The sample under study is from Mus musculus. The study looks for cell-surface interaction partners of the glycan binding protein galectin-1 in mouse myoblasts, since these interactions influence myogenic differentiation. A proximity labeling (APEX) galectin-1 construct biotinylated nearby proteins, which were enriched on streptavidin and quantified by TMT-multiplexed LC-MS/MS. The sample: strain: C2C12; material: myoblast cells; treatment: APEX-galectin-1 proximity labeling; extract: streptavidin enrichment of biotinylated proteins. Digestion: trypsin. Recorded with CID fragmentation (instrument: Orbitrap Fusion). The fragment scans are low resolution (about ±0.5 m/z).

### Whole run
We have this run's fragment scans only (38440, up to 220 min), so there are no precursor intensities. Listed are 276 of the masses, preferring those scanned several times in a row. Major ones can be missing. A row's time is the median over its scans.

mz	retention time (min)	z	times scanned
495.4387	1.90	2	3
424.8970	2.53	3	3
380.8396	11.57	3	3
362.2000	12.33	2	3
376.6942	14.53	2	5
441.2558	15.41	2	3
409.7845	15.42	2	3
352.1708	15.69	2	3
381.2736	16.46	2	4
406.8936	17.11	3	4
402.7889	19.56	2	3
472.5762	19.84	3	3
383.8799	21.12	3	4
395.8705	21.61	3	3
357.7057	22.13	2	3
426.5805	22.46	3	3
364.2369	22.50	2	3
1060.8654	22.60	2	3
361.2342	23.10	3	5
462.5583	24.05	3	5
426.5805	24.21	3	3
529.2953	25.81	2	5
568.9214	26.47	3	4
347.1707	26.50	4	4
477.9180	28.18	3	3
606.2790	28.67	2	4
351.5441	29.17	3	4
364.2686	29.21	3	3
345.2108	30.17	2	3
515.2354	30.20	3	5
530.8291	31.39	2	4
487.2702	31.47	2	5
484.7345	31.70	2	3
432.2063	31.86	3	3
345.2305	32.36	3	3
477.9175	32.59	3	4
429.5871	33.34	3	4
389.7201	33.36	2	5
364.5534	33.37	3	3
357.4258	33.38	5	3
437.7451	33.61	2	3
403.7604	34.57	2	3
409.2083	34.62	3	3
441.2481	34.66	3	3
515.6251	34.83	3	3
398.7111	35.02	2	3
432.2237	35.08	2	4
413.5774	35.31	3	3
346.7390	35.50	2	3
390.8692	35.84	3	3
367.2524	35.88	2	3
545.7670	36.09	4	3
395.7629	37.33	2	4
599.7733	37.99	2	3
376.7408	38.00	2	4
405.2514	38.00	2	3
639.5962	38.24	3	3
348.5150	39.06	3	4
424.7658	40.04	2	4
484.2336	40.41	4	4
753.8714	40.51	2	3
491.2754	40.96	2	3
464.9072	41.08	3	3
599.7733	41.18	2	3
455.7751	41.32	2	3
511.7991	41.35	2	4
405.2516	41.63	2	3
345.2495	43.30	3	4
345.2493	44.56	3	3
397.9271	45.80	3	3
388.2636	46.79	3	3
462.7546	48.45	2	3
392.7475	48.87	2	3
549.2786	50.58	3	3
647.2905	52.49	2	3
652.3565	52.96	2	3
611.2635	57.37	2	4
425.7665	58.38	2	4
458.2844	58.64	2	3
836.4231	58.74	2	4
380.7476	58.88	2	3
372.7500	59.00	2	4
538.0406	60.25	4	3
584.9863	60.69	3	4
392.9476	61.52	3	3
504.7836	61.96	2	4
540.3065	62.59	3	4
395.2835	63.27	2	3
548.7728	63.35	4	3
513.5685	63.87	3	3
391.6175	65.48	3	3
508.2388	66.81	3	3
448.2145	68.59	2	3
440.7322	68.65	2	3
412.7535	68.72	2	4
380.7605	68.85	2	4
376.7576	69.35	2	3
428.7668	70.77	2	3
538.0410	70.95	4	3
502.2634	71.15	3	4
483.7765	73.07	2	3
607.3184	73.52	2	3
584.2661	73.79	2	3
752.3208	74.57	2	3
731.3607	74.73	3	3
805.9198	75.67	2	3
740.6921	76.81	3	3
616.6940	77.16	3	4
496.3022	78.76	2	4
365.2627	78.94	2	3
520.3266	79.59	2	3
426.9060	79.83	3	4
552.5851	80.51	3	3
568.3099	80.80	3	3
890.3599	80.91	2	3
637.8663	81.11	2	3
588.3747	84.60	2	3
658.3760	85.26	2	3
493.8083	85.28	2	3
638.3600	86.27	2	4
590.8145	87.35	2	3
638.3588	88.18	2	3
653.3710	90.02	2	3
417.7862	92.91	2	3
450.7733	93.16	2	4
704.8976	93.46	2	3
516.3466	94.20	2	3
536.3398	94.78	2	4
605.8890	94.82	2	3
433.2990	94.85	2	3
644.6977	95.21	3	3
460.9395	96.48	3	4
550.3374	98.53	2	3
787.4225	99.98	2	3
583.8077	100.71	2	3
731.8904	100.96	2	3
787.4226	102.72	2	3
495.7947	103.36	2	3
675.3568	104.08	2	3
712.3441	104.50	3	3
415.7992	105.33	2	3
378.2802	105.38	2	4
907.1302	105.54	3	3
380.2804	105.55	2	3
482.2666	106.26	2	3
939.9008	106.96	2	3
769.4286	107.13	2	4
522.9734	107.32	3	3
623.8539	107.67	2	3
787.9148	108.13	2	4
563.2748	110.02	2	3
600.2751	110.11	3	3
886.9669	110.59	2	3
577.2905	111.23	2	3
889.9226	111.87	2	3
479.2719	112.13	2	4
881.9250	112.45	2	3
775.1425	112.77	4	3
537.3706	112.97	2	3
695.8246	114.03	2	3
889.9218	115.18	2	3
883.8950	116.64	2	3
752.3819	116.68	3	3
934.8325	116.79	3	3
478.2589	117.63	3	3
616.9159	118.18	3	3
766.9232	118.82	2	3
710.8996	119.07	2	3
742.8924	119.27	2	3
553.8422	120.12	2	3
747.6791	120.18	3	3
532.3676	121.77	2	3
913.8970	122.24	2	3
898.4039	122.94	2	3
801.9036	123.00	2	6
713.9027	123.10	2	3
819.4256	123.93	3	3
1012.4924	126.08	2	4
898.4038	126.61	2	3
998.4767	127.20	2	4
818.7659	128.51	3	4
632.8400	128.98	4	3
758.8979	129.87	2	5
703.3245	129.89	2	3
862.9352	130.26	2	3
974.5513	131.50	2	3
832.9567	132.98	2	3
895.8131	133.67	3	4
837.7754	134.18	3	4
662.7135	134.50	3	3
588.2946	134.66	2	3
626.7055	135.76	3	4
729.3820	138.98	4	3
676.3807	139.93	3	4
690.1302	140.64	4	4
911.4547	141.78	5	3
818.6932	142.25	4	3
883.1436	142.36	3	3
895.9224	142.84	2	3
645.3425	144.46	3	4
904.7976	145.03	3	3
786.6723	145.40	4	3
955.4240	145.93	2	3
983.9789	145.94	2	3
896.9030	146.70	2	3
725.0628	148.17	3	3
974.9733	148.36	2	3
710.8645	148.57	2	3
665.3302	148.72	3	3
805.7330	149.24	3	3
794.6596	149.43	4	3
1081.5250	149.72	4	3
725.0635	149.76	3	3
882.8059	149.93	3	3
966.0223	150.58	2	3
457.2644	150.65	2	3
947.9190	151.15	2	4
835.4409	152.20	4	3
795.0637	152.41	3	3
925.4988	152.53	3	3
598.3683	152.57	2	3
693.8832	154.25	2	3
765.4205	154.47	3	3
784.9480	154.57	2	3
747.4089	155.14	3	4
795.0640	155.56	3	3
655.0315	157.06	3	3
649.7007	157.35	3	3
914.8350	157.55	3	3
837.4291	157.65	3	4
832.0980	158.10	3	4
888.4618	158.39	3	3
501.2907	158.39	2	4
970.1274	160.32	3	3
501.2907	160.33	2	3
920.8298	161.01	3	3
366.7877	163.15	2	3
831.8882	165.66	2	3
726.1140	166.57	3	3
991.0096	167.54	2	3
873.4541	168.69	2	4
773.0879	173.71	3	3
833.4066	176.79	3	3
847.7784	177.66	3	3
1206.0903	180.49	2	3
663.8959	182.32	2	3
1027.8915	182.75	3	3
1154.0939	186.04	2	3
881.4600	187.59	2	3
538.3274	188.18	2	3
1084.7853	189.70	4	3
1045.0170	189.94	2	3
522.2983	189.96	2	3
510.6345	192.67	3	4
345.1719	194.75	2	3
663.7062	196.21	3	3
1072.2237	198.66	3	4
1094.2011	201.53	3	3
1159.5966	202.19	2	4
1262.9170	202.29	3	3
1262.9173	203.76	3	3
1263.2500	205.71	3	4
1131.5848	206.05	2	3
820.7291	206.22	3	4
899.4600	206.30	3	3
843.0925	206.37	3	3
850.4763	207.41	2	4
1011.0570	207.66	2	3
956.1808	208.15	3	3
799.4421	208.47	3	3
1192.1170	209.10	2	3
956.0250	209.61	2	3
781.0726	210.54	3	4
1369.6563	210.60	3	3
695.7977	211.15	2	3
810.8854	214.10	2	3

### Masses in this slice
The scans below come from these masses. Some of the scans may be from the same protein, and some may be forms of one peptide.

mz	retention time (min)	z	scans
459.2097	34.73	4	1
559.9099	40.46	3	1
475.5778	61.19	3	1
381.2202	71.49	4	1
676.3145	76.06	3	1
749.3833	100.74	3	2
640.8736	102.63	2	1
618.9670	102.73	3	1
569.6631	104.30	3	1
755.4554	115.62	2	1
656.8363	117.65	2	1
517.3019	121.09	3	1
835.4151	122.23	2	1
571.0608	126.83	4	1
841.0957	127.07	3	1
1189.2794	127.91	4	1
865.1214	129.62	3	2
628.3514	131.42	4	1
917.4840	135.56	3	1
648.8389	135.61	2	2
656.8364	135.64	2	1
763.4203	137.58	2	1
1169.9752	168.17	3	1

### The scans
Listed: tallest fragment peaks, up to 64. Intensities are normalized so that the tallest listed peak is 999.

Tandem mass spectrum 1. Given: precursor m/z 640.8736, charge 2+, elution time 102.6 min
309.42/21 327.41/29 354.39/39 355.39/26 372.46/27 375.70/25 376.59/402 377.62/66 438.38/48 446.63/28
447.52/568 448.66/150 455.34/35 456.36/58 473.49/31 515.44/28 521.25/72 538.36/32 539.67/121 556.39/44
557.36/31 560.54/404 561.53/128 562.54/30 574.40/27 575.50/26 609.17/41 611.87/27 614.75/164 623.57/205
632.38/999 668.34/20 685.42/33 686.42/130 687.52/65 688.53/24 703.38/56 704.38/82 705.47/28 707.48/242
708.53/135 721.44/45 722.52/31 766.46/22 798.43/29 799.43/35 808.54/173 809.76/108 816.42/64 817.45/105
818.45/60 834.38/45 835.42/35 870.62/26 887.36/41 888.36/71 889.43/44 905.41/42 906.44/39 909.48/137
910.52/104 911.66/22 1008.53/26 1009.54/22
Peptide: QGSVTTFLAK(tmt)
Chance of being right: 0.99
Could also be: -
From: Fibulin-2 (Fbln2, P37889)
Interpreted peaks: {"447.52": "y2", "560.54": "y3", "376.59": "y1", "707.48": "y4", "808.54": "y5", "448.66": "y2 M+1", "909.48": "y6", "708.53": "y4 M+1", "561.53": "y3 M+1", "539.67": "y8-H2O++", "817.45": "b8-NH3", "704.38": "b7-NH3", "377.62": "y1 M+1", "816.42": "b8-H2O", "818.45": "b8-NH3 M+1", "456.36": "b5-NH3", "703.38": "b7-H2O", "834.38": "b8", "721.44": "b7", "556.39": "b6-H2O", "905.41": "b9", "354.39": "b4-H2O", "473.49": "b5", "705.47": "b7-NH3 M+1", "574.40": "b6"}

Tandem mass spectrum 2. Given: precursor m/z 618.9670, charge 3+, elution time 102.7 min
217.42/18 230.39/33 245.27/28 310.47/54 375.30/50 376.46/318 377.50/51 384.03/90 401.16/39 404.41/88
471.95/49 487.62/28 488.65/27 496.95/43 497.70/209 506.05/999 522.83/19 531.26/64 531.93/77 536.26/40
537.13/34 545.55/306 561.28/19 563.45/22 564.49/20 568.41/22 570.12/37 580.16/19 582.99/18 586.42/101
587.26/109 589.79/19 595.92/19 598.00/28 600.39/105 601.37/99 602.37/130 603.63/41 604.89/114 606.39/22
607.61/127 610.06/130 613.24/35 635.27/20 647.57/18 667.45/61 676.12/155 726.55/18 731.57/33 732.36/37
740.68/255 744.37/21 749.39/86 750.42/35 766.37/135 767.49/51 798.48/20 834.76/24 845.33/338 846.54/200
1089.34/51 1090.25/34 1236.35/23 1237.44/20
Peptide: TSEDHFQPFFNEK(tmt)
Chance of being right: 0.98
Could also be: -
From: Prothrombin (F2, P00735, Bos taurus), a common contaminant
Interpreted peaks: {"506.05": "y6++", "845.33": "b7", "376.46": "y1", "545.55": "b9++", "740.68": "b12++", "676.12": "b11++", "766.37": "y4", "602.37": "y3-NH3", "384.03": "y4++", "749.39": "y4-NH3", "1089.34": "b9", "377.50": "y1 M+1", "767.49": "y4 M+1", "471.95": "b8++", "536.26": "b9-H2O++", "750.42": "y4-NH3 M+1", "1090.25": "b9 M+1", "1236.35": "b10", "1237.44": "b10 M+1"}

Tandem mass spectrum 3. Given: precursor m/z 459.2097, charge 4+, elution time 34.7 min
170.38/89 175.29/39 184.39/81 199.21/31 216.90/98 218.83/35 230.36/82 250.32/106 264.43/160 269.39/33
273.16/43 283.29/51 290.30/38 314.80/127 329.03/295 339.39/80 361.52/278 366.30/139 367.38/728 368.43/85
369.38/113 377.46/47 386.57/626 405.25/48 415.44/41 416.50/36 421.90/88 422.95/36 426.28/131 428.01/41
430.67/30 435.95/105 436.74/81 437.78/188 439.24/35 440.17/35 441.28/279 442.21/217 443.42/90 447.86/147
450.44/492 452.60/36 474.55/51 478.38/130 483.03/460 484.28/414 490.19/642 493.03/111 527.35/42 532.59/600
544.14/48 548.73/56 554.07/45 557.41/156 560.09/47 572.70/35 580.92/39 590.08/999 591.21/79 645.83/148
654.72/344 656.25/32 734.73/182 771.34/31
Peptide: (tmt)-HC(cam)EDVNEC(cam)ETRR
Chance of being right: 0.99
Could also be: -
From: Fibulin-2 (Fbln2, P37889)
Interpreted peaks: {"590.08": "y9++", "367.38": "b1", "490.19": "y11+++", "386.57": "b4++", "532.59": "y8++", "483.03": "y7++", "654.72": "y10++", "734.73": "y11++", "264.43": "b2++", "557.41": "b7++", "493.03": "b6++", "435.95": "b5++", "216.90": "y3++", "368.43": "b1 M+1", "184.39": "b1++", "527.35": "b2", "175.29": "y1", "656.25": "b3", "771.34": "b4"}

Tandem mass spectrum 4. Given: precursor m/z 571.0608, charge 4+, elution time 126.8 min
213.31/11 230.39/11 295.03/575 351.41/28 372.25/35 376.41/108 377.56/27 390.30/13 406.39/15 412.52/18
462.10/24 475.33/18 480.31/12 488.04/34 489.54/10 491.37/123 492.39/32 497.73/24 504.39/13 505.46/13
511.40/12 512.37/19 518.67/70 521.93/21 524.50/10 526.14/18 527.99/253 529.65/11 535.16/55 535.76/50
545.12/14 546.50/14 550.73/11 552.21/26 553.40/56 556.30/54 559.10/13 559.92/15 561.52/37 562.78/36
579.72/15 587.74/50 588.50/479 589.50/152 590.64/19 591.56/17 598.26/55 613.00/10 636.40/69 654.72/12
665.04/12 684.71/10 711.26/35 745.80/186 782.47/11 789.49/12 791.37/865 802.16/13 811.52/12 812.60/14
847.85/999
Peptide: RPIELSDYIHPVC(cam)LPDK(tmt)
Chance of being right: 0.99
Could also be: -
From: Prothrombin (F2, P00735, Bos taurus), a common contaminant
Interpreted peaks: {"847.85": "b14++", "791.37": "b13++", "295.03": "y3++", "588.50": "y3", "527.99": "b13+++", "589.50": "y3 M+1", "491.37": "y2", "376.41": "y1", "711.26": "b12++", "488.04": "b8++", "492.39": "y2 M+1", "351.41": "y4++", "377.56": "y1 M+1"}

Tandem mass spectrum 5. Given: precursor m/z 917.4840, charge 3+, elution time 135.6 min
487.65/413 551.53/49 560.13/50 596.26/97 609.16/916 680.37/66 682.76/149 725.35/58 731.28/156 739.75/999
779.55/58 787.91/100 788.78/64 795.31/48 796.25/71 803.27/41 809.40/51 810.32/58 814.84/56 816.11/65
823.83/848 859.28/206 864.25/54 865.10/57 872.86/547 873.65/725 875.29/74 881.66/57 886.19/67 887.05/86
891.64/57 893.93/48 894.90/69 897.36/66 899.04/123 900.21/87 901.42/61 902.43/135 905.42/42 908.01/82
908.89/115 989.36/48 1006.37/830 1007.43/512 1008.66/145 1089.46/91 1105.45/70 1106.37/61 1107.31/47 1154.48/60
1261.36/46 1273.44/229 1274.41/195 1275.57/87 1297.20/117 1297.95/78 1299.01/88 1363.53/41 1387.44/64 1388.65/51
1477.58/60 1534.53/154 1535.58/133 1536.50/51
Peptide: (tmt)-ALSK(tmt)DQDFNPAVPLAENFC(cam)R
Chance of being right: 0.99
Could also be: -
From: Prothrombin (F2, P00735, Bos taurus), a common contaminant
Interpreted peaks: {"739.75": "b9++", "609.16": "b7++", "823.83": "b11++", "1006.37": "y8", "872.86": "b12++", "1007.43": "y8 M+1", "487.65": "b5++", "1273.44": "y11", "1274.41": "y11 M+1", "1534.53": "y13", "682.76": "b8++", "1535.58": "y13 M+1", "787.91": "b10++", "596.26": "y4", "796.25": "y6", "1105.45": "y9", "1387.44": "y12", "1106.37": "y9 M+1", "1477.58": "b9", "725.35": "y5", "989.36": "y8-NH3", "1363.53": "b8"}

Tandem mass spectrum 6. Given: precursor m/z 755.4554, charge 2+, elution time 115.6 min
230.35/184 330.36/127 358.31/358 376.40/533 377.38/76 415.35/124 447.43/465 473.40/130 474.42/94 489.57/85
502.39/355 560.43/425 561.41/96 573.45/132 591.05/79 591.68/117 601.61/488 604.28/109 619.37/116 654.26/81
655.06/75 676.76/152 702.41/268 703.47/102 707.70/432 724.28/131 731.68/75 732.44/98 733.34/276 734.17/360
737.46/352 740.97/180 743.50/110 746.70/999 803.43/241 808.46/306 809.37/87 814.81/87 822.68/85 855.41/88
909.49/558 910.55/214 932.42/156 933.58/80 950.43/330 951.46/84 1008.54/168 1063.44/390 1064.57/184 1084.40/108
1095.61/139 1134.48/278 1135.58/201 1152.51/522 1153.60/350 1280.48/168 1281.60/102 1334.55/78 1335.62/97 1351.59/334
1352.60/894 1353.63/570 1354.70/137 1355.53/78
Relative to scan 1, this peptide measures about 229.16 Da heavier. The peaks in common include that scan's y1, y2, y3, y4, y5 and y6. Shifted by that mass: that scan's b5 to 702.41, b6 to 803.43, b7 to 950.43, b8 to 1063.44, b9 to 1134.48.
Peptide: (tmt)-QGSVTTFLAK(tmt)
Chance of being right: 0.99
Could also be: -
From: Fibulin-2 (Fbln2, P37889)
Interpreted peaks: {"746.70": "parent-H2O++", "909.49": "y6", "376.40": "y1", "1152.51": "y9", "601.61": "b4", "447.43": "y2", "707.70": "y4", "560.43": "y3", "1063.44": "b8", "358.31": "b1", "502.39": "b3", "1153.60": "y9 M+1", "950.43": "b7", "808.46": "y5", "1134.48": "b9", "702.41": "b5", "803.43": "b6", "910.55": "y6 M+1", "1135.58": "b9 M+1", "1064.57": "b8 M+1", "1008.54": "y7", "932.42": "b7-H2O", "1095.61": "y8", "573.45": "a4", "330.36": "a1", "415.35": "b2", "703.47": "b5 M+1", "561.41": "y3 M+1", "809.37": "y5 M+1", "951.46": "b7 M+1", "933.58": "b7-H2O M+1", "377.38": "y1 M+1"}

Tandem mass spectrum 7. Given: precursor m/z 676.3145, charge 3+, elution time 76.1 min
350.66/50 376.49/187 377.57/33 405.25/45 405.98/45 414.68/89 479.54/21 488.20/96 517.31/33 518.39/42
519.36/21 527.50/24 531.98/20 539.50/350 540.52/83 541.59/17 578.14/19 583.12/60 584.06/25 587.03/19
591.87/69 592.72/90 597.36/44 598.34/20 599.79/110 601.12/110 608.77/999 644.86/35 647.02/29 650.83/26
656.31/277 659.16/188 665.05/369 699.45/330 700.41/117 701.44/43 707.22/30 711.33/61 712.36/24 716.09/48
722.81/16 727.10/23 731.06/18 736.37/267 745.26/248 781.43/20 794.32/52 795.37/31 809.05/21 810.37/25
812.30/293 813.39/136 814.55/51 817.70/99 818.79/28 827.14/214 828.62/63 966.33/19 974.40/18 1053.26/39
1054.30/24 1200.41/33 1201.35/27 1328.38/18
Peptide: AEHC(cam)VNTPGSFQC(cam)YK(tmt)
Chance of being right: 0.99
Could also be: -
From: Fibulin-2 (Fbln2, P37889)
Interpreted peaks: {"608.77": "y8++", "665.05": "b12++", "539.50": "y2", "699.45": "y3", "812.30": "b7", "745.26": "b13++", "659.16": "y9++", "376.49": "y1", "813.39": "b7 M+1", "700.41": "y3 M+1", "599.79": "y8-NH3++ or y8-H2O++", "601.12": "b11++", "488.20": "y5++", "414.68": "y4++", "540.52": "y2 M+1", "711.33": "b6", "716.09": "y10++", "597.36": "b5", "377.57": "y1 M+1", "1200.41": "b11", "1201.35": "b11 M+1", "810.37": "y4-NH3", "527.50": "b10++", "712.36": "b6 M+1", "598.34": "b5 M+1"}

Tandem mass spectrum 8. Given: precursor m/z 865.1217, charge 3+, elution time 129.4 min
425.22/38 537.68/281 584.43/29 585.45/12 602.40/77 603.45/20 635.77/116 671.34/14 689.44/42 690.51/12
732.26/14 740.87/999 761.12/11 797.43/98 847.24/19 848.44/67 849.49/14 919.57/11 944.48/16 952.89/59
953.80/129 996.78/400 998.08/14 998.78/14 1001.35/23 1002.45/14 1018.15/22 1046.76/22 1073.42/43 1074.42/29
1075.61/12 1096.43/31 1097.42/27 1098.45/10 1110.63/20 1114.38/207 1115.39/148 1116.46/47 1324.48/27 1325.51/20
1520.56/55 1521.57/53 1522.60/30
Peptide: SESAQVSPNTIPLPVPQPNTC(cam)K(tmt)
Chance of being right: 0.90
Could also be: -
From: Fibulin-2 (Fbln2, P37889)
Interpreted peaks: {"740.87": "y11++", "996.78": "y16++", "537.68": "y7++", "1114.38": "b11", "1115.39": "b11 M+1", "635.77": "y9++", "797.43": "y12++", "602.40": "b6", "848.44": "y5", "952.89": "y15++", "1520.56": "b15", "1521.57": "b15 M+1", "1073.42": "y7", "689.44": "b7", "1096.43": "b11-H2O", "1074.42": "y7 M+1", "1324.48": "b13", "1001.35": "b10", "1325.51": "b13 M+1", "603.45": "b6 M+1", "1002.45": "b10 M+1", "849.49": "y5 M+1", "690.51": "b7 M+1"}

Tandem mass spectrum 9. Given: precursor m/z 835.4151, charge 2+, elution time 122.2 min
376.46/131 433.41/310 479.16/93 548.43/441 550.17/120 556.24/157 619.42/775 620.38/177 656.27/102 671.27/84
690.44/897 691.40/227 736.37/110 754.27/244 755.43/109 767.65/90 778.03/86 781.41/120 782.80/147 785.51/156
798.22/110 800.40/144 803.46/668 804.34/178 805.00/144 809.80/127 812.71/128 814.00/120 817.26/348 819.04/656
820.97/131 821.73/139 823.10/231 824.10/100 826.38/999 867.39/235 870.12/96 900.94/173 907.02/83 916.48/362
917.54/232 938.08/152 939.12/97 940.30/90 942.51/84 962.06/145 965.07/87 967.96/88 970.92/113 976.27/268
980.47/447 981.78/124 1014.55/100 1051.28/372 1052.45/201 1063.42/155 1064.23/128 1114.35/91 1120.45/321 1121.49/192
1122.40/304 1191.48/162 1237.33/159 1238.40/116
Peptide: C(cam)SC(cam)AAGFLLAADGK(tmt)
Chance of being right: 0.99
Could also be: -
From: Fibulin-2 (Fbln2, P37889)
Interpreted peaks: {"826.38": "parent-H2O++", "690.44": "y5", "619.42": "y4", "803.46": "y6", "980.47": "b9", "548.43": "y3", "1051.28": "b10", "916.48": "y7", "1120.45": "y9", "433.41": "y2", "1122.40": "b11", "754.27": "b7", "867.39": "b8", "917.54": "y7 M+1", "691.40": "y5 M+1", "1052.45": "b10 M+1", "1121.49": "y9 M+1", "804.34": "y6 M+1", "620.38": "y4 M+1", "785.51": "y6-H2O", "376.46": "y1", "550.17": "b5", "755.43": "b7 M+1", "479.16": "b4"}

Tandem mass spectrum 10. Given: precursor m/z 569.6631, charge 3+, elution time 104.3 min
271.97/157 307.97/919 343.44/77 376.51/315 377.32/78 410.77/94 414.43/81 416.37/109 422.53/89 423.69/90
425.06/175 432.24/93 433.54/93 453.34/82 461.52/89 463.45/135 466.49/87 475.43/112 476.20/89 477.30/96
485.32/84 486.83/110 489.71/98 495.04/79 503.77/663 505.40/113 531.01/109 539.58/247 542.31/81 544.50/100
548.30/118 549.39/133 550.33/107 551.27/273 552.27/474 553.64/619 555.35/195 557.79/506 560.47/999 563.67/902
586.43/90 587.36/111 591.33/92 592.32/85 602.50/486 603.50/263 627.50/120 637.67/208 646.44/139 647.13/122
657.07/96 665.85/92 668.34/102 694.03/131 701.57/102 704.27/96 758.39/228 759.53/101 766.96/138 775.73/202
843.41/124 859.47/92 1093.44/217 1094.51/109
Peptide: (tmt)-RLN(deam)AYTGVVSLQR
Chance of being right: 0.98
Could also be: -
From: Fibulin-2 (Fbln2, P37889)
Interpreted peaks: {"307.97": "b3++", "563.67": "parent-H2O+++", "503.77": "b7++", "553.64": "b8++", "602.50": "y5", "758.39": "y7", "1093.44": "y10", "425.06": "b5++", "646.44": "b10++", "766.96": "b12++", "475.43": "b6++", "416.37": "y3", "1094.51": "y10 M+1", "701.57": "y6", "759.53": "y7 M+1", "544.50": "b8-H2O++", "859.47": "y8", "586.43": "a3", "485.32": "y4-H2O", "495.04": "b7-H2O++", "343.44": "b4++"}

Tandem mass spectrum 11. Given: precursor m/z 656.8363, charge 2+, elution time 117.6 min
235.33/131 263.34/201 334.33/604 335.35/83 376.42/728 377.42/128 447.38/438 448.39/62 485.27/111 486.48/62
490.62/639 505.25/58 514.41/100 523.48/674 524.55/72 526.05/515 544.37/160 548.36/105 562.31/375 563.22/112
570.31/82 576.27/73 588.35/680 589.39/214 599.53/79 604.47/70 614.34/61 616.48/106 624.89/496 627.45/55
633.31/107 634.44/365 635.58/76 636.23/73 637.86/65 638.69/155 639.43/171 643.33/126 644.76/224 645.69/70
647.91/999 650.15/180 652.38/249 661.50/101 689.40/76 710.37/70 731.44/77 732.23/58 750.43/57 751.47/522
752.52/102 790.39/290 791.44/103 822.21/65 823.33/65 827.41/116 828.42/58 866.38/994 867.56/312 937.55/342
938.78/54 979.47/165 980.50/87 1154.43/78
Peptide: DFALDVEM(ox)K(tmt)
Chance of being right: 0.99
Could also be: -
From: Fibulin-2 (Fbln2, P37889)
Interpreted peaks: {"647.91": "parent-H2O++", "866.38": "y5", "376.42": "y1", "523.48": "y2", "490.62": "y6++", "334.33": "b3", "751.47": "y4", "526.05": "y7++", "447.38": "b4", "562.31": "b5", "937.55": "b8", "867.56": "y5 M+1", "790.39": "b7", "652.38": "y3", "263.34": "b2", "979.47": "y6", "544.37": "b5-H2O", "235.33": "a2", "377.42": "y1 M+1", "643.33": "b6-H2O", "563.22": "b5 M+1", "791.44": "b7 M+1", "752.52": "y4 M+1", "661.50": "b6", "980.50": "y6 M+1", "599.53": "y8++", "524.55": "y2 M+1", "448.39": "b4 M+1", "505.25": "y2-H2O"}

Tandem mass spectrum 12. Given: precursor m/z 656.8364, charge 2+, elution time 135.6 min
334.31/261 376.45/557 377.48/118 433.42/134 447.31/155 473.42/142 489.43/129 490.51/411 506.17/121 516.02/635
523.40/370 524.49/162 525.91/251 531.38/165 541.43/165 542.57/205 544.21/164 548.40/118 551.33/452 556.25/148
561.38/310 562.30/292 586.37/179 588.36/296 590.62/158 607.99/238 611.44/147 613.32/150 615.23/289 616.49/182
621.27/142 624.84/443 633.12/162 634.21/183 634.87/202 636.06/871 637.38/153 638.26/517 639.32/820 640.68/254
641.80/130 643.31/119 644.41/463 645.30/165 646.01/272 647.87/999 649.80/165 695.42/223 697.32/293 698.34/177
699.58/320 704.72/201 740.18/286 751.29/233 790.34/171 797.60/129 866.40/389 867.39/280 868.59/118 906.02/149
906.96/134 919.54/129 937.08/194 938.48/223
The same precursor as scan 11, but 18 min later. Recurring here: scan 11's b3, b4, b7, y1, y2, y5 and y6++.
Peptide: DFALDVEM(ox)K(tmt)
Chance of being right: 0.99
Could also be: -
From: Fibulin-2 (Fbln2, P37889)
Interpreted peaks: {"647.87": "parent-H2O++", "376.45": "y1", "490.51": "y6++", "866.40": "y5", "523.40": "y2", "867.39": "y5 M+1", "334.31": "b3", "790.34": "b7", "524.49": "y2 M+1", "447.31": "b4", "919.54": "b8-H2O", "643.31": "b6-H2O", "377.48": "y1 M+1"}

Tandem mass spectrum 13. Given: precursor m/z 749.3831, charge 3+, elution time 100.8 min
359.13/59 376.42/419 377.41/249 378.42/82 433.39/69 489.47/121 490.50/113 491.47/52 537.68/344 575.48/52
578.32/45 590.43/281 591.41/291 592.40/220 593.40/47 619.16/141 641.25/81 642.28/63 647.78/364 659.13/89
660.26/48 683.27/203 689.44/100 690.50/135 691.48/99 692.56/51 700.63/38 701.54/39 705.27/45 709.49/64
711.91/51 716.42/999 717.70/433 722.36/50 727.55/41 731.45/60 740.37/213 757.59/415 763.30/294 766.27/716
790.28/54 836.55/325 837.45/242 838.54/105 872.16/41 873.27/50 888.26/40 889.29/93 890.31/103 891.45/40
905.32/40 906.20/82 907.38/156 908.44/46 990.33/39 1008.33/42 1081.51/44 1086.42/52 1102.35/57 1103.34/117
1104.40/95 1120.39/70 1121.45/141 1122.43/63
Peptide: ITDNMFC(cam)AGYK(tmt)PGEGK(tmt)
Chance of being right: 0.99
Could also be: -
From: Prothrombin (F2, P00735, Bos taurus), a common contaminant
Interpreted peaks: {"716.42": "y5", "766.27": "b11++", "376.42": "y1", "647.78": "y8++", "537.68": "y6++", "836.55": "y11++", "763.30": "y10++", "683.27": "y9++", "907.38": "b14++", "619.16": "y7++ or y4", "433.39": "y2", "722.36": "b6", "705.27": "b6-NH3"}

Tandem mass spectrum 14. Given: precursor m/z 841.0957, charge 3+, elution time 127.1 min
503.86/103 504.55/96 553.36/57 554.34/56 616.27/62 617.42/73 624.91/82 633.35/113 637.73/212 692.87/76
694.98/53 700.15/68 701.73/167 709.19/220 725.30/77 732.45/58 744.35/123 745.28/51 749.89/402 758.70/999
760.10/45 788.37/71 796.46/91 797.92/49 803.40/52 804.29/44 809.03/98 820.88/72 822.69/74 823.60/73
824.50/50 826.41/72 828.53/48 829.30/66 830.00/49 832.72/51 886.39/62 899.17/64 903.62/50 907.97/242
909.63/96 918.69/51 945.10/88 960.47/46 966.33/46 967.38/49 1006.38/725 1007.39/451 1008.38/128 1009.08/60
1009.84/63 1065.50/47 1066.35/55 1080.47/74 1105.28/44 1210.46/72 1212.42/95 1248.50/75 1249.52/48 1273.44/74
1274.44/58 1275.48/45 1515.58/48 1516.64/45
Compared with scan 5, the neutral mass is about 229.16 Da lighter. Recurring here: scan 5's y5, y6, y8 and y11. Shifted by that mass, divided by the ion's charge: that scan's b9 to 1248.50, b9++ to 624.91, b11++ to 709.19, b12++ to 758.70.
Peptide: ALSK(tmt)DQDFNPAVPLAENFC(cam)R
Chance of being right: 0.85
Could also be: something unlisted [0.15]
From: Prothrombin (F2, P00735, Bos taurus), a common contaminant
Interpreted peaks: {"758.70": "b12++", "1006.38": "y8", "1007.39": "y8 M+1", "749.89": "b12-NH3++ or b12-H2O++", "709.19": "b11++", "637.73": "y11++", "744.35": "b5", "503.86": "y8++", "909.63": "y7", "796.46": "y6", "624.91": "b9++", "725.30": "y5", "1248.50": "b9", "1273.44": "y11", "899.17": "b15++", "1274.44": "y11 M+1", "745.28": "b5 M+1", "1249.52": "b9 M+1", "1515.58": "b12"}

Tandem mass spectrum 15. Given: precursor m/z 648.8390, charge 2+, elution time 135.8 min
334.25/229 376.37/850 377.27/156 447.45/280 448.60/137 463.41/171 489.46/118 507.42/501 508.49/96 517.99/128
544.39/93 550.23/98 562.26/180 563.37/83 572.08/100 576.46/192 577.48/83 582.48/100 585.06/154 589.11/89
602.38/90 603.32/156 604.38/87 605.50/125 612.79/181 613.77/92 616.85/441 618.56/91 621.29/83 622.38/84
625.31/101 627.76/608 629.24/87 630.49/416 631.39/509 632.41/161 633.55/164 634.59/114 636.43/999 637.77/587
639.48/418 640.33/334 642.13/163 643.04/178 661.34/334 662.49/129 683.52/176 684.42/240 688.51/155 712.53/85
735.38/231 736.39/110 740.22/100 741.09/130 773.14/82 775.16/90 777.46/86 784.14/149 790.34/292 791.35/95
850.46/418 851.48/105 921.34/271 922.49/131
Against scan 11, the neutral mass is about 15.99 Da lighter. Shared peaks include scan 11's b3, b5, b6, b7 and y1. Shifted by that mass: scan 11's b8 to 921.34, y2 to 507.42, y3 to 636.43, y4 to 735.38, y5 to 850.46.
Peptide: DFALDVEMK(tmt)
Chance of being right: 0.99
Could also be: -
From: Fibulin-2 (Fbln2, P37889)
Interpreted peaks: {"636.43": "y3", "376.37": "y1", "507.42": "y2", "639.48": "parent-H2O++", "850.46": "y5", "661.34": "b6", "790.34": "b7", "921.34": "b8", "735.38": "y4", "334.25": "b3", "562.26": "b5", "377.27": "y1 M+1", "922.49": "b8 M+1", "662.49": "b6 M+1", "517.99": "y7++", "736.39": "y4 M+1", "851.48": "y5 M+1", "508.49": "y2 M+1", "791.35": "b7 M+1", "563.37": "b5 M+1"}

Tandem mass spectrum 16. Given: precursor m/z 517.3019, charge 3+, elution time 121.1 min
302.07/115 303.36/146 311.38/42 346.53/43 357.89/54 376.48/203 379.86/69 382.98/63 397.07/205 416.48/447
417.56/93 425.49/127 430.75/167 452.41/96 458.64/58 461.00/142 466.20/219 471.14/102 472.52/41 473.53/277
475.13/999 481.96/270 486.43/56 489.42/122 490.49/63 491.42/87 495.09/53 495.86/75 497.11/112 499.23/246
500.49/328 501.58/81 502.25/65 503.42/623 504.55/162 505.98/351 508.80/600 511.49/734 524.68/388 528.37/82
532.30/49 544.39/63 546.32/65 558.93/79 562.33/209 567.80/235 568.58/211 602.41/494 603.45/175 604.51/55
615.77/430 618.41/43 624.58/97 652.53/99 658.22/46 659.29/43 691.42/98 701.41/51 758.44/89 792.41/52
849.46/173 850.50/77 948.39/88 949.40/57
Against scan 10, this peptide measures about 157.08 Da lighter. Recurring here: scan 10's y3, y5, y6 and y7. Shifted by that mass, divided by the ion's charge: that scan's b7++ to 425.49 (b6++ here), b8++ to 475.13 (b7++ here), b10++ to 567.80 (b9++ here).
Peptide: (tmt)-LNAYTGVVSLQR
Chance of being right: 0.99
Could also be: -
From: Fibulin-2 (Fbln2, P37889)
Interpreted peaks: {"475.13": "b7++", "503.42": "y4", "602.41": "y5", "416.48": "y3", "615.77": "b10-H2O++", "524.68": "b8++", "500.49": "a3", "567.80": "b9++", "603.45": "y5 M+1", "849.46": "b6", "430.75": "y8++", "504.55": "y4 M+1", "303.36": "y2", "425.49": "b6++", "302.07": "y5++", "691.42": "b4", "624.58": "b10++", "417.56": "y3 M+1", "758.44": "y7", "528.37": "b3", "558.93": "b9-H2O++", "850.50": "b6 M+1", "379.86": "y7++", "486.43": "y4-NH3", "792.41": "b5", "701.41": "y6"}

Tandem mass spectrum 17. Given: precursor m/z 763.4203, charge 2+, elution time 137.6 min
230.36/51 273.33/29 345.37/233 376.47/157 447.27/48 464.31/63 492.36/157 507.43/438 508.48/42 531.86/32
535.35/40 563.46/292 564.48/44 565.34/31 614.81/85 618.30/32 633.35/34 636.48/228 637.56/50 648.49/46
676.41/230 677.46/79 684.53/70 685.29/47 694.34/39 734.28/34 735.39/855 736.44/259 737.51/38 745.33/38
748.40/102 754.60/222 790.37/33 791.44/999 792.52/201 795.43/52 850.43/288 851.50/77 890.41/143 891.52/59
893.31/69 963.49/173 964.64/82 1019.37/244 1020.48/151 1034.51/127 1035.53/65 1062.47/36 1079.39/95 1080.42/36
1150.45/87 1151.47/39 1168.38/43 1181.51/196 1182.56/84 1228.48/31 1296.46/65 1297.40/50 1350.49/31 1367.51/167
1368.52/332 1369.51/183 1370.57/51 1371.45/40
Relative to scan 15, the neutral mass is about 229.16 Da heavier. The peaks in common include scan 15's y1, y2, y3, y4 and y5. Shifted by that mass: that scan's b3 to 563.46, b5 to 791.44, b6 to 890.41, b7 to 1019.37, b8 to 1150.45.
Peptide: (tmt)-DFALDVEMK(tmt)
Chance of being right: 0.99
Could also be: -
From: Fibulin-2 (Fbln2, P37889)
Interpreted peaks: {"791.44": "b5", "735.39": "y4", "507.43": "y2", "563.46": "b3", "850.43": "y5", "736.44": "y4 M+1", "1019.37": "b7", "345.37": "b1", "676.41": "b4", "636.48": "y3", "754.60": "parent-H2O++", "792.52": "b5 M+1", "1181.51": "y8", "963.49": "y6", "492.36": "b2", "376.47": "y1", "1020.48": "b7 M+1", "890.41": "b6", "1034.51": "y7", "1150.45": "b8", "1182.56": "y8 M+1", "964.64": "y6 M+1", "677.46": "b4 M+1", "851.50": "y5 M+1", "1035.53": "y7 M+1", "464.31": "a2", "891.52": "b6 M+1", "637.56": "y3 M+1", "564.48": "b3 M+1", "508.48": "y2 M+1", "535.35": "a3", "1151.47": "b8 M+1", "618.30": "y3-H2O"}

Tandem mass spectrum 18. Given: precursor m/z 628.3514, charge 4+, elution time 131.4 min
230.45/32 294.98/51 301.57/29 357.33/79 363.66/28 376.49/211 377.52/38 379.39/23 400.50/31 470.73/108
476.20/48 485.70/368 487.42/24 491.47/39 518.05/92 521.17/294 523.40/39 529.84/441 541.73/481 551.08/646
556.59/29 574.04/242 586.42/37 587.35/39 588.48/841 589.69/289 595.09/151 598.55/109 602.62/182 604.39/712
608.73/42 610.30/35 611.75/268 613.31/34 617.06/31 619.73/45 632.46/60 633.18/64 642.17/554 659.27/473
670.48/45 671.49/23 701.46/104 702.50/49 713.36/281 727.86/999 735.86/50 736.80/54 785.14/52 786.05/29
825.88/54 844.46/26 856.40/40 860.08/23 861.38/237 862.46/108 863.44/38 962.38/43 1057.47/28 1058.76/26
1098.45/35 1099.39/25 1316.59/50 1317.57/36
Relative to scan 4, this peptide measures about 229.16 Da heavier. The peaks in common include scan 4's y1, y2, y3 and y3++. Moved by the same mass, divided by the ion's charge: scan 4's b8++ to 602.62, b13+++ to 604.39, b14++ to 962.38.
Peptide: (tmt)-RPIELSDYIHPVC(cam)LPDK(tmt)
Chance of being right: 0.99
Could also be: -
From: Prothrombin (F2, P00735, Bos taurus), a common contaminant
Interpreted peaks: {"727.86": "b10++", "588.48": "y3", "604.39": "b13+++", "551.08": "b12+++", "642.17": "b14+++", "659.27": "b9++", "485.70": "b10+++", "521.17": "b7++", "861.38": "y5", "376.49": "y1", "602.62": "b8++", "862.46": "y5 M+1", "701.46": "y4", "518.05": "b11+++", "294.98": "y3++", "702.50": "y4 M+1", "962.38": "b14++", "491.47": "y2", "377.52": "y1 M+1", "844.46": "y5-NH3"}

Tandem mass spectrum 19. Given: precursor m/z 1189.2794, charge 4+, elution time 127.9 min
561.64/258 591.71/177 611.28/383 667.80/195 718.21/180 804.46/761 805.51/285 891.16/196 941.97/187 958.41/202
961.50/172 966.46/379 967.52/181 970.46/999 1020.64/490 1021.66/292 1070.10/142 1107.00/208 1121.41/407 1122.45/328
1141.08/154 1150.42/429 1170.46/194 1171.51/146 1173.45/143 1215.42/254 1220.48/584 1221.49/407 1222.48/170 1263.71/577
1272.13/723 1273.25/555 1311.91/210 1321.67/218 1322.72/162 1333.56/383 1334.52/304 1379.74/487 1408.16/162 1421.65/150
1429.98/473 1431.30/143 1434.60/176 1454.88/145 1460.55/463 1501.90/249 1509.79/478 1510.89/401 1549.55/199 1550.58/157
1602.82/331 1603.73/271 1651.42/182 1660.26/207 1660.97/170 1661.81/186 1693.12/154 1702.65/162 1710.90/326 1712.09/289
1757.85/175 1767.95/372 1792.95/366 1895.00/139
Peptide: (tmt)-ALTC(cam)EPGYVLTDGEC(cam)TDVDEC(cam)VTGTHN(deam)C(cam)QAGFSC(cam)QNTK(tmt)
Chance of being right: 0.40
Could also be: (tmt)-ALTC(cam)EPGYVLTDGEC(cam)TDVDEC(cam)VTGTHNC(cam)QAGFSC(cam)QNTK(tmt) picked at isotope +1 [0.35]; (tmt)-ALTC(cam)EPGYVLTDGEC(cam)TDVDEC(cam)VTGTHNC(cam)Q(deam)AGFSC(cam)QNTK(tmt) [0.05]; something unlisted [0.20]
From: Fibulin-2 (Fbln2, P37889)
Interpreted peaks (first sequence): {"970.46": "y15++", "1272.13": "y20++", "1220.48": "b9", "1379.74": "y22++", "1509.79": "y24++", "1429.98": "y23++", "1150.42": "y18++", "1221.49": "b9 M+1", "1121.41": "b8", "1333.56": "b10", "966.46": "y6", "1767.95": "y29++", "1792.95": "b30++", "1602.82": "y26++", "1122.45": "b8 M+1", "1710.90": "y28++", "1334.52": "b10 M+1", "1215.42": "y19++", "958.41": "b7", "1549.55": "b12", "1170.46": "y8", "941.97": "y14++", "967.52": "y6 M+1", "1434.60": "b11", "1660.97": "y27++", "1408.16": "b23++", "1550.58": "b12 M+1", "1141.08": "y28+++", "1693.12": "b28++", "1171.51": "y8 M+1", "1895.00": "b32++"}

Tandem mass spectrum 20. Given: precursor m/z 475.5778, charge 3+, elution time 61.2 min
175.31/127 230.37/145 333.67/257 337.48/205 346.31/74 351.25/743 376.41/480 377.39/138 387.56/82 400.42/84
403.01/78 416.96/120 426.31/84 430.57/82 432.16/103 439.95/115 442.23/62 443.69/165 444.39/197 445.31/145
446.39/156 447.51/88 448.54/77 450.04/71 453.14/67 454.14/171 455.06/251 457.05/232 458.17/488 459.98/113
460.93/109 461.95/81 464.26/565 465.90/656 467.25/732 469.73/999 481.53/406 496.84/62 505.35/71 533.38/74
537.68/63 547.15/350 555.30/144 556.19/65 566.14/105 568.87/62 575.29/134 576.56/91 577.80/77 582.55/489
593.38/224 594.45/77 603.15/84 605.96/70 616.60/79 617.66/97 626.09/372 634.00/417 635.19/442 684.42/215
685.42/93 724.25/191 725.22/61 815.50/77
Peptide: (tmt)-RVSEMEMASR
Chance of being right: 0.99
Could also be: -
From: Fibulin-2 (Fbln2, P37889)
Interpreted peaks: {"469.73": "parent-H2O+++", "351.25": "b4++", "464.26": "y4", "582.55": "b8++", "481.53": "b6++", "626.09": "b9++", "547.15": "b7++", "593.38": "y5", "684.42": "b4-NH3", "724.25": "y6", "555.30": "b3-NH3", "175.31": "y1", "416.96": "b5++", "685.42": "b4-NH3 M+1", "594.45": "y5 M+1", "815.50": "b5-NH3", "556.19": "b3-NH3 M+1", "725.22": "y6 M+1"}

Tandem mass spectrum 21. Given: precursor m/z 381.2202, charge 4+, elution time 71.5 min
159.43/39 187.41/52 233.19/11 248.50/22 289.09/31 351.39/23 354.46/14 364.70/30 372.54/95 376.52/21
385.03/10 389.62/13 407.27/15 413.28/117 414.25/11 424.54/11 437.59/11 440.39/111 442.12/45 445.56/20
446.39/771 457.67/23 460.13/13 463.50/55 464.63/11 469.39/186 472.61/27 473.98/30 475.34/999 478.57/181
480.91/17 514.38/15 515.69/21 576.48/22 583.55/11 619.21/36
Peptide: VSVADHSLHLSK(tmt)
Chance of being right: 0.99
Could also be: -
From: Peroxiredoxin-4 (Prdx4, O08807)
Interpreted peaks: {"475.34": "y11+++", "446.39": "y10+++", "469.39": "y11-H2O+++", "413.28": "y9+++", "440.39": "y10-H2O+++", "463.50": "y2", "187.41": "b2", "159.43": "a2", "619.21": "y9++", "289.09": "y3++", "473.98": "b9++", "472.61": "b5", "457.67": "y6++", "576.48": "y3", "376.52": "y1", "464.63": "y2 M+1"}

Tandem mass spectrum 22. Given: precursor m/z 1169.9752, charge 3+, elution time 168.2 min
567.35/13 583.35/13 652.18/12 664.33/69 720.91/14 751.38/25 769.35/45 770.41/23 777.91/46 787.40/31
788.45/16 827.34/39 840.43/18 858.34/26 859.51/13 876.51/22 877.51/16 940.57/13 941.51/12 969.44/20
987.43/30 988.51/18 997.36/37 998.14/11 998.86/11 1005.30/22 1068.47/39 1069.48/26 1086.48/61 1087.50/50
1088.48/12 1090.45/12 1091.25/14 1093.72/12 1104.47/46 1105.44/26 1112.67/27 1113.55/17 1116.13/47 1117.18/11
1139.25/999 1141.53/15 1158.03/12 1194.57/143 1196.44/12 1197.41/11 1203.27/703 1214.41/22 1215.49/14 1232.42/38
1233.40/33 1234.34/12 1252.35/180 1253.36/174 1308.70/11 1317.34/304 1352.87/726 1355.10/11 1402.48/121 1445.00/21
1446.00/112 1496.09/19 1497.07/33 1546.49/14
Peptide: ETWTTSVAEVQPSVLQVVNLPLVERPVC(cam)K(tmt)
Chance of being right: 0.99
Could also be: -
From: Prothrombin (F2, P00735, Bos taurus), a common contaminant
Interpreted peaks: {"1252.35": "y20++", "1194.57": "y19-NH3++", "1086.48": "b10-H2O", "1087.50": "b10-H2O M+1", "1104.47": "b10", "1232.42": "b11", "997.36": "y15++", "1233.40": "b11 M+1", "787.40": "b7-H2O", "987.43": "b9-H2O", "1105.44": "b10 M+1", "858.34": "b8-H2O", "1005.30": "b9", "988.51": "b9-H2O M+1", "788.45": "b7-H2O M+1", "859.51": "b8-H2O M+1"}

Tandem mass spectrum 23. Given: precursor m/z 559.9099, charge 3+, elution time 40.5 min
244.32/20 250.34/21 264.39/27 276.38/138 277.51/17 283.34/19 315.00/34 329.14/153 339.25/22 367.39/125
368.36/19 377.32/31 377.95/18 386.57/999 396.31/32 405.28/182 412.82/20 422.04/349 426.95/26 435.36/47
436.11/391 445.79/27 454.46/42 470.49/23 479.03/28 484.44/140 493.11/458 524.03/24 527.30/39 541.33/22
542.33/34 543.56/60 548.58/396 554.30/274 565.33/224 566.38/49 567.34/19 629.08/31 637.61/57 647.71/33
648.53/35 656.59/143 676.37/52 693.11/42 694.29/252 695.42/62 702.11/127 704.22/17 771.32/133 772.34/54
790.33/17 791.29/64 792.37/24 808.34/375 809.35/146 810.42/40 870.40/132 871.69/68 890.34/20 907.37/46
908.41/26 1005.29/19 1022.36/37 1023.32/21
Against scan 3, this peptide measures about 156.10 Da lighter. The peaks in common include scan 3's b1, b2, b4, b4++, b5++ and b6++. Shifted by that mass, divided by the ion's charge: scan 3's y8++ to 454.46 (y7++ here), y11++ to 656.59 (y10++ here).
Peptide: (tmt)-HC(cam)EDVNEC(cam)ETR
Chance of being right: 0.99
Could also be: -
From: Fibulin-2 (Fbln2, P37889)
Interpreted peaks: {"386.57": "b4++", "493.11": "b6++", "548.58": "b7-H2O++", "436.11": "b5++", "808.34": "y6", "554.30": "parent-H2O+++", "694.29": "y5", "565.33": "y4", "405.28": "y3", "329.14": "b3++", "809.35": "y6 M+1", "656.59": "y10++", "276.38": "y2", "771.32": "b4", "870.40": "b5", "702.11": "b9++", "367.39": "b1", "695.42": "y5 M+1", "772.34": "b4 M+1", "566.38": "y4 M+1", "907.37": "y7", "454.46": "y7++", "527.30": "b2", "1022.36": "y8", "908.41": "y7 M+1", "1023.32": "y8 M+1", "368.36": "b1 M+1"}

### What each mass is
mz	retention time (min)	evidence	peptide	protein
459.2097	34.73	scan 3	(tmt)-HC(cam)EDVNEC(cam)ETRR	Fbln2
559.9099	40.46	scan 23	(tmt)-HC(cam)EDVNEC(cam)ETR	Fbln2
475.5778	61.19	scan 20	(tmt)-RVSEMEMASR	Fbln2
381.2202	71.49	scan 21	VSVADHSLHLSK(tmt)	Prdx4
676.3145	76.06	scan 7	AEHC(cam)VNTPGSFQC(cam)YK(tmt)	Fbln2
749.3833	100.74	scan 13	ITDNMFC(cam)AGYK(tmt)PGEGK(tmt)	F2 of Bos taurus, a contaminant
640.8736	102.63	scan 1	QGSVTTFLAK(tmt)	Fbln2
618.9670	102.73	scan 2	TSEDHFQPFFNEK(tmt)	F2 of Bos taurus, a contaminant
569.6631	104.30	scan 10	(tmt)-RLN(deam)AYTGVVSLQR	Fbln2
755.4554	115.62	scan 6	(tmt)-QGSVTTFLAK(tmt)	Fbln2
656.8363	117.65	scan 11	DFALDVEM(ox)K(tmt)	Fbln2
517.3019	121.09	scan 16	(tmt)-LNAYTGVVSLQR	Fbln2
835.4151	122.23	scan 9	C(cam)SC(cam)AAGFLLAADGK(tmt)	Fbln2
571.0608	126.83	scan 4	RPIELSDYIHPVC(cam)LPDK(tmt)	F2 of Bos taurus, a contaminant
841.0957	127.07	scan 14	ALSK(tmt)DQDFNPAVPLAENFC(cam)R	F2 of Bos taurus, a contaminant
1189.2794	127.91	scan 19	(tmt)-ALTC(cam)EPGYVLTDGEC(cam)TDVDEC(cam)VTGTHN(deam)C(cam)QAGFSC(cam)QNTK(tmt) (modification uncertain)	Fbln2
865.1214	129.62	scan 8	SESAQVSPNTIPLPVPQPNTC(cam)K(tmt)	Fbln2
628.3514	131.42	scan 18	(tmt)-RPIELSDYIHPVC(cam)LPDK(tmt)	F2 of Bos taurus, a contaminant
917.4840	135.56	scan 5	(tmt)-ALSK(tmt)DQDFNPAVPLAENFC(cam)R	F2 of Bos taurus, a contaminant
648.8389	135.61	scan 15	DFALDVEMK(tmt)	Fbln2
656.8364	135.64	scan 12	DFALDVEM(ox)K(tmt)	Fbln2
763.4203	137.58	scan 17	(tmt)-DFALDVEMK(tmt)	Fbln2
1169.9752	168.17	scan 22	ETWTTSVAEVQPSVLQVVNLPLVERPVC(cam)K(tmt)	F2 of Bos taurus, a contaminant

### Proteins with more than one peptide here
- Scans 1, 3, 6, 7, 8, 9, 10, 11, 12, 15, 16, 17, 19, 20 and 23: 11 peptides of Fibulin-2 (Fbln2, P37889). These scans cover residues 566-575, 653-674, 770-822, 963-988, 1171-1183, 1190-1198 and 1202-1211 of its 1221 residues.
- Scans 2, 4, 5, 13, 14, 18 and 22: 5 peptides of Prothrombin (F2, P00735, Bos taurus), a common contaminant. These scans cover residues 245-264, 318-330, 473-489, 512-540 and 547-562 of its 625 residues.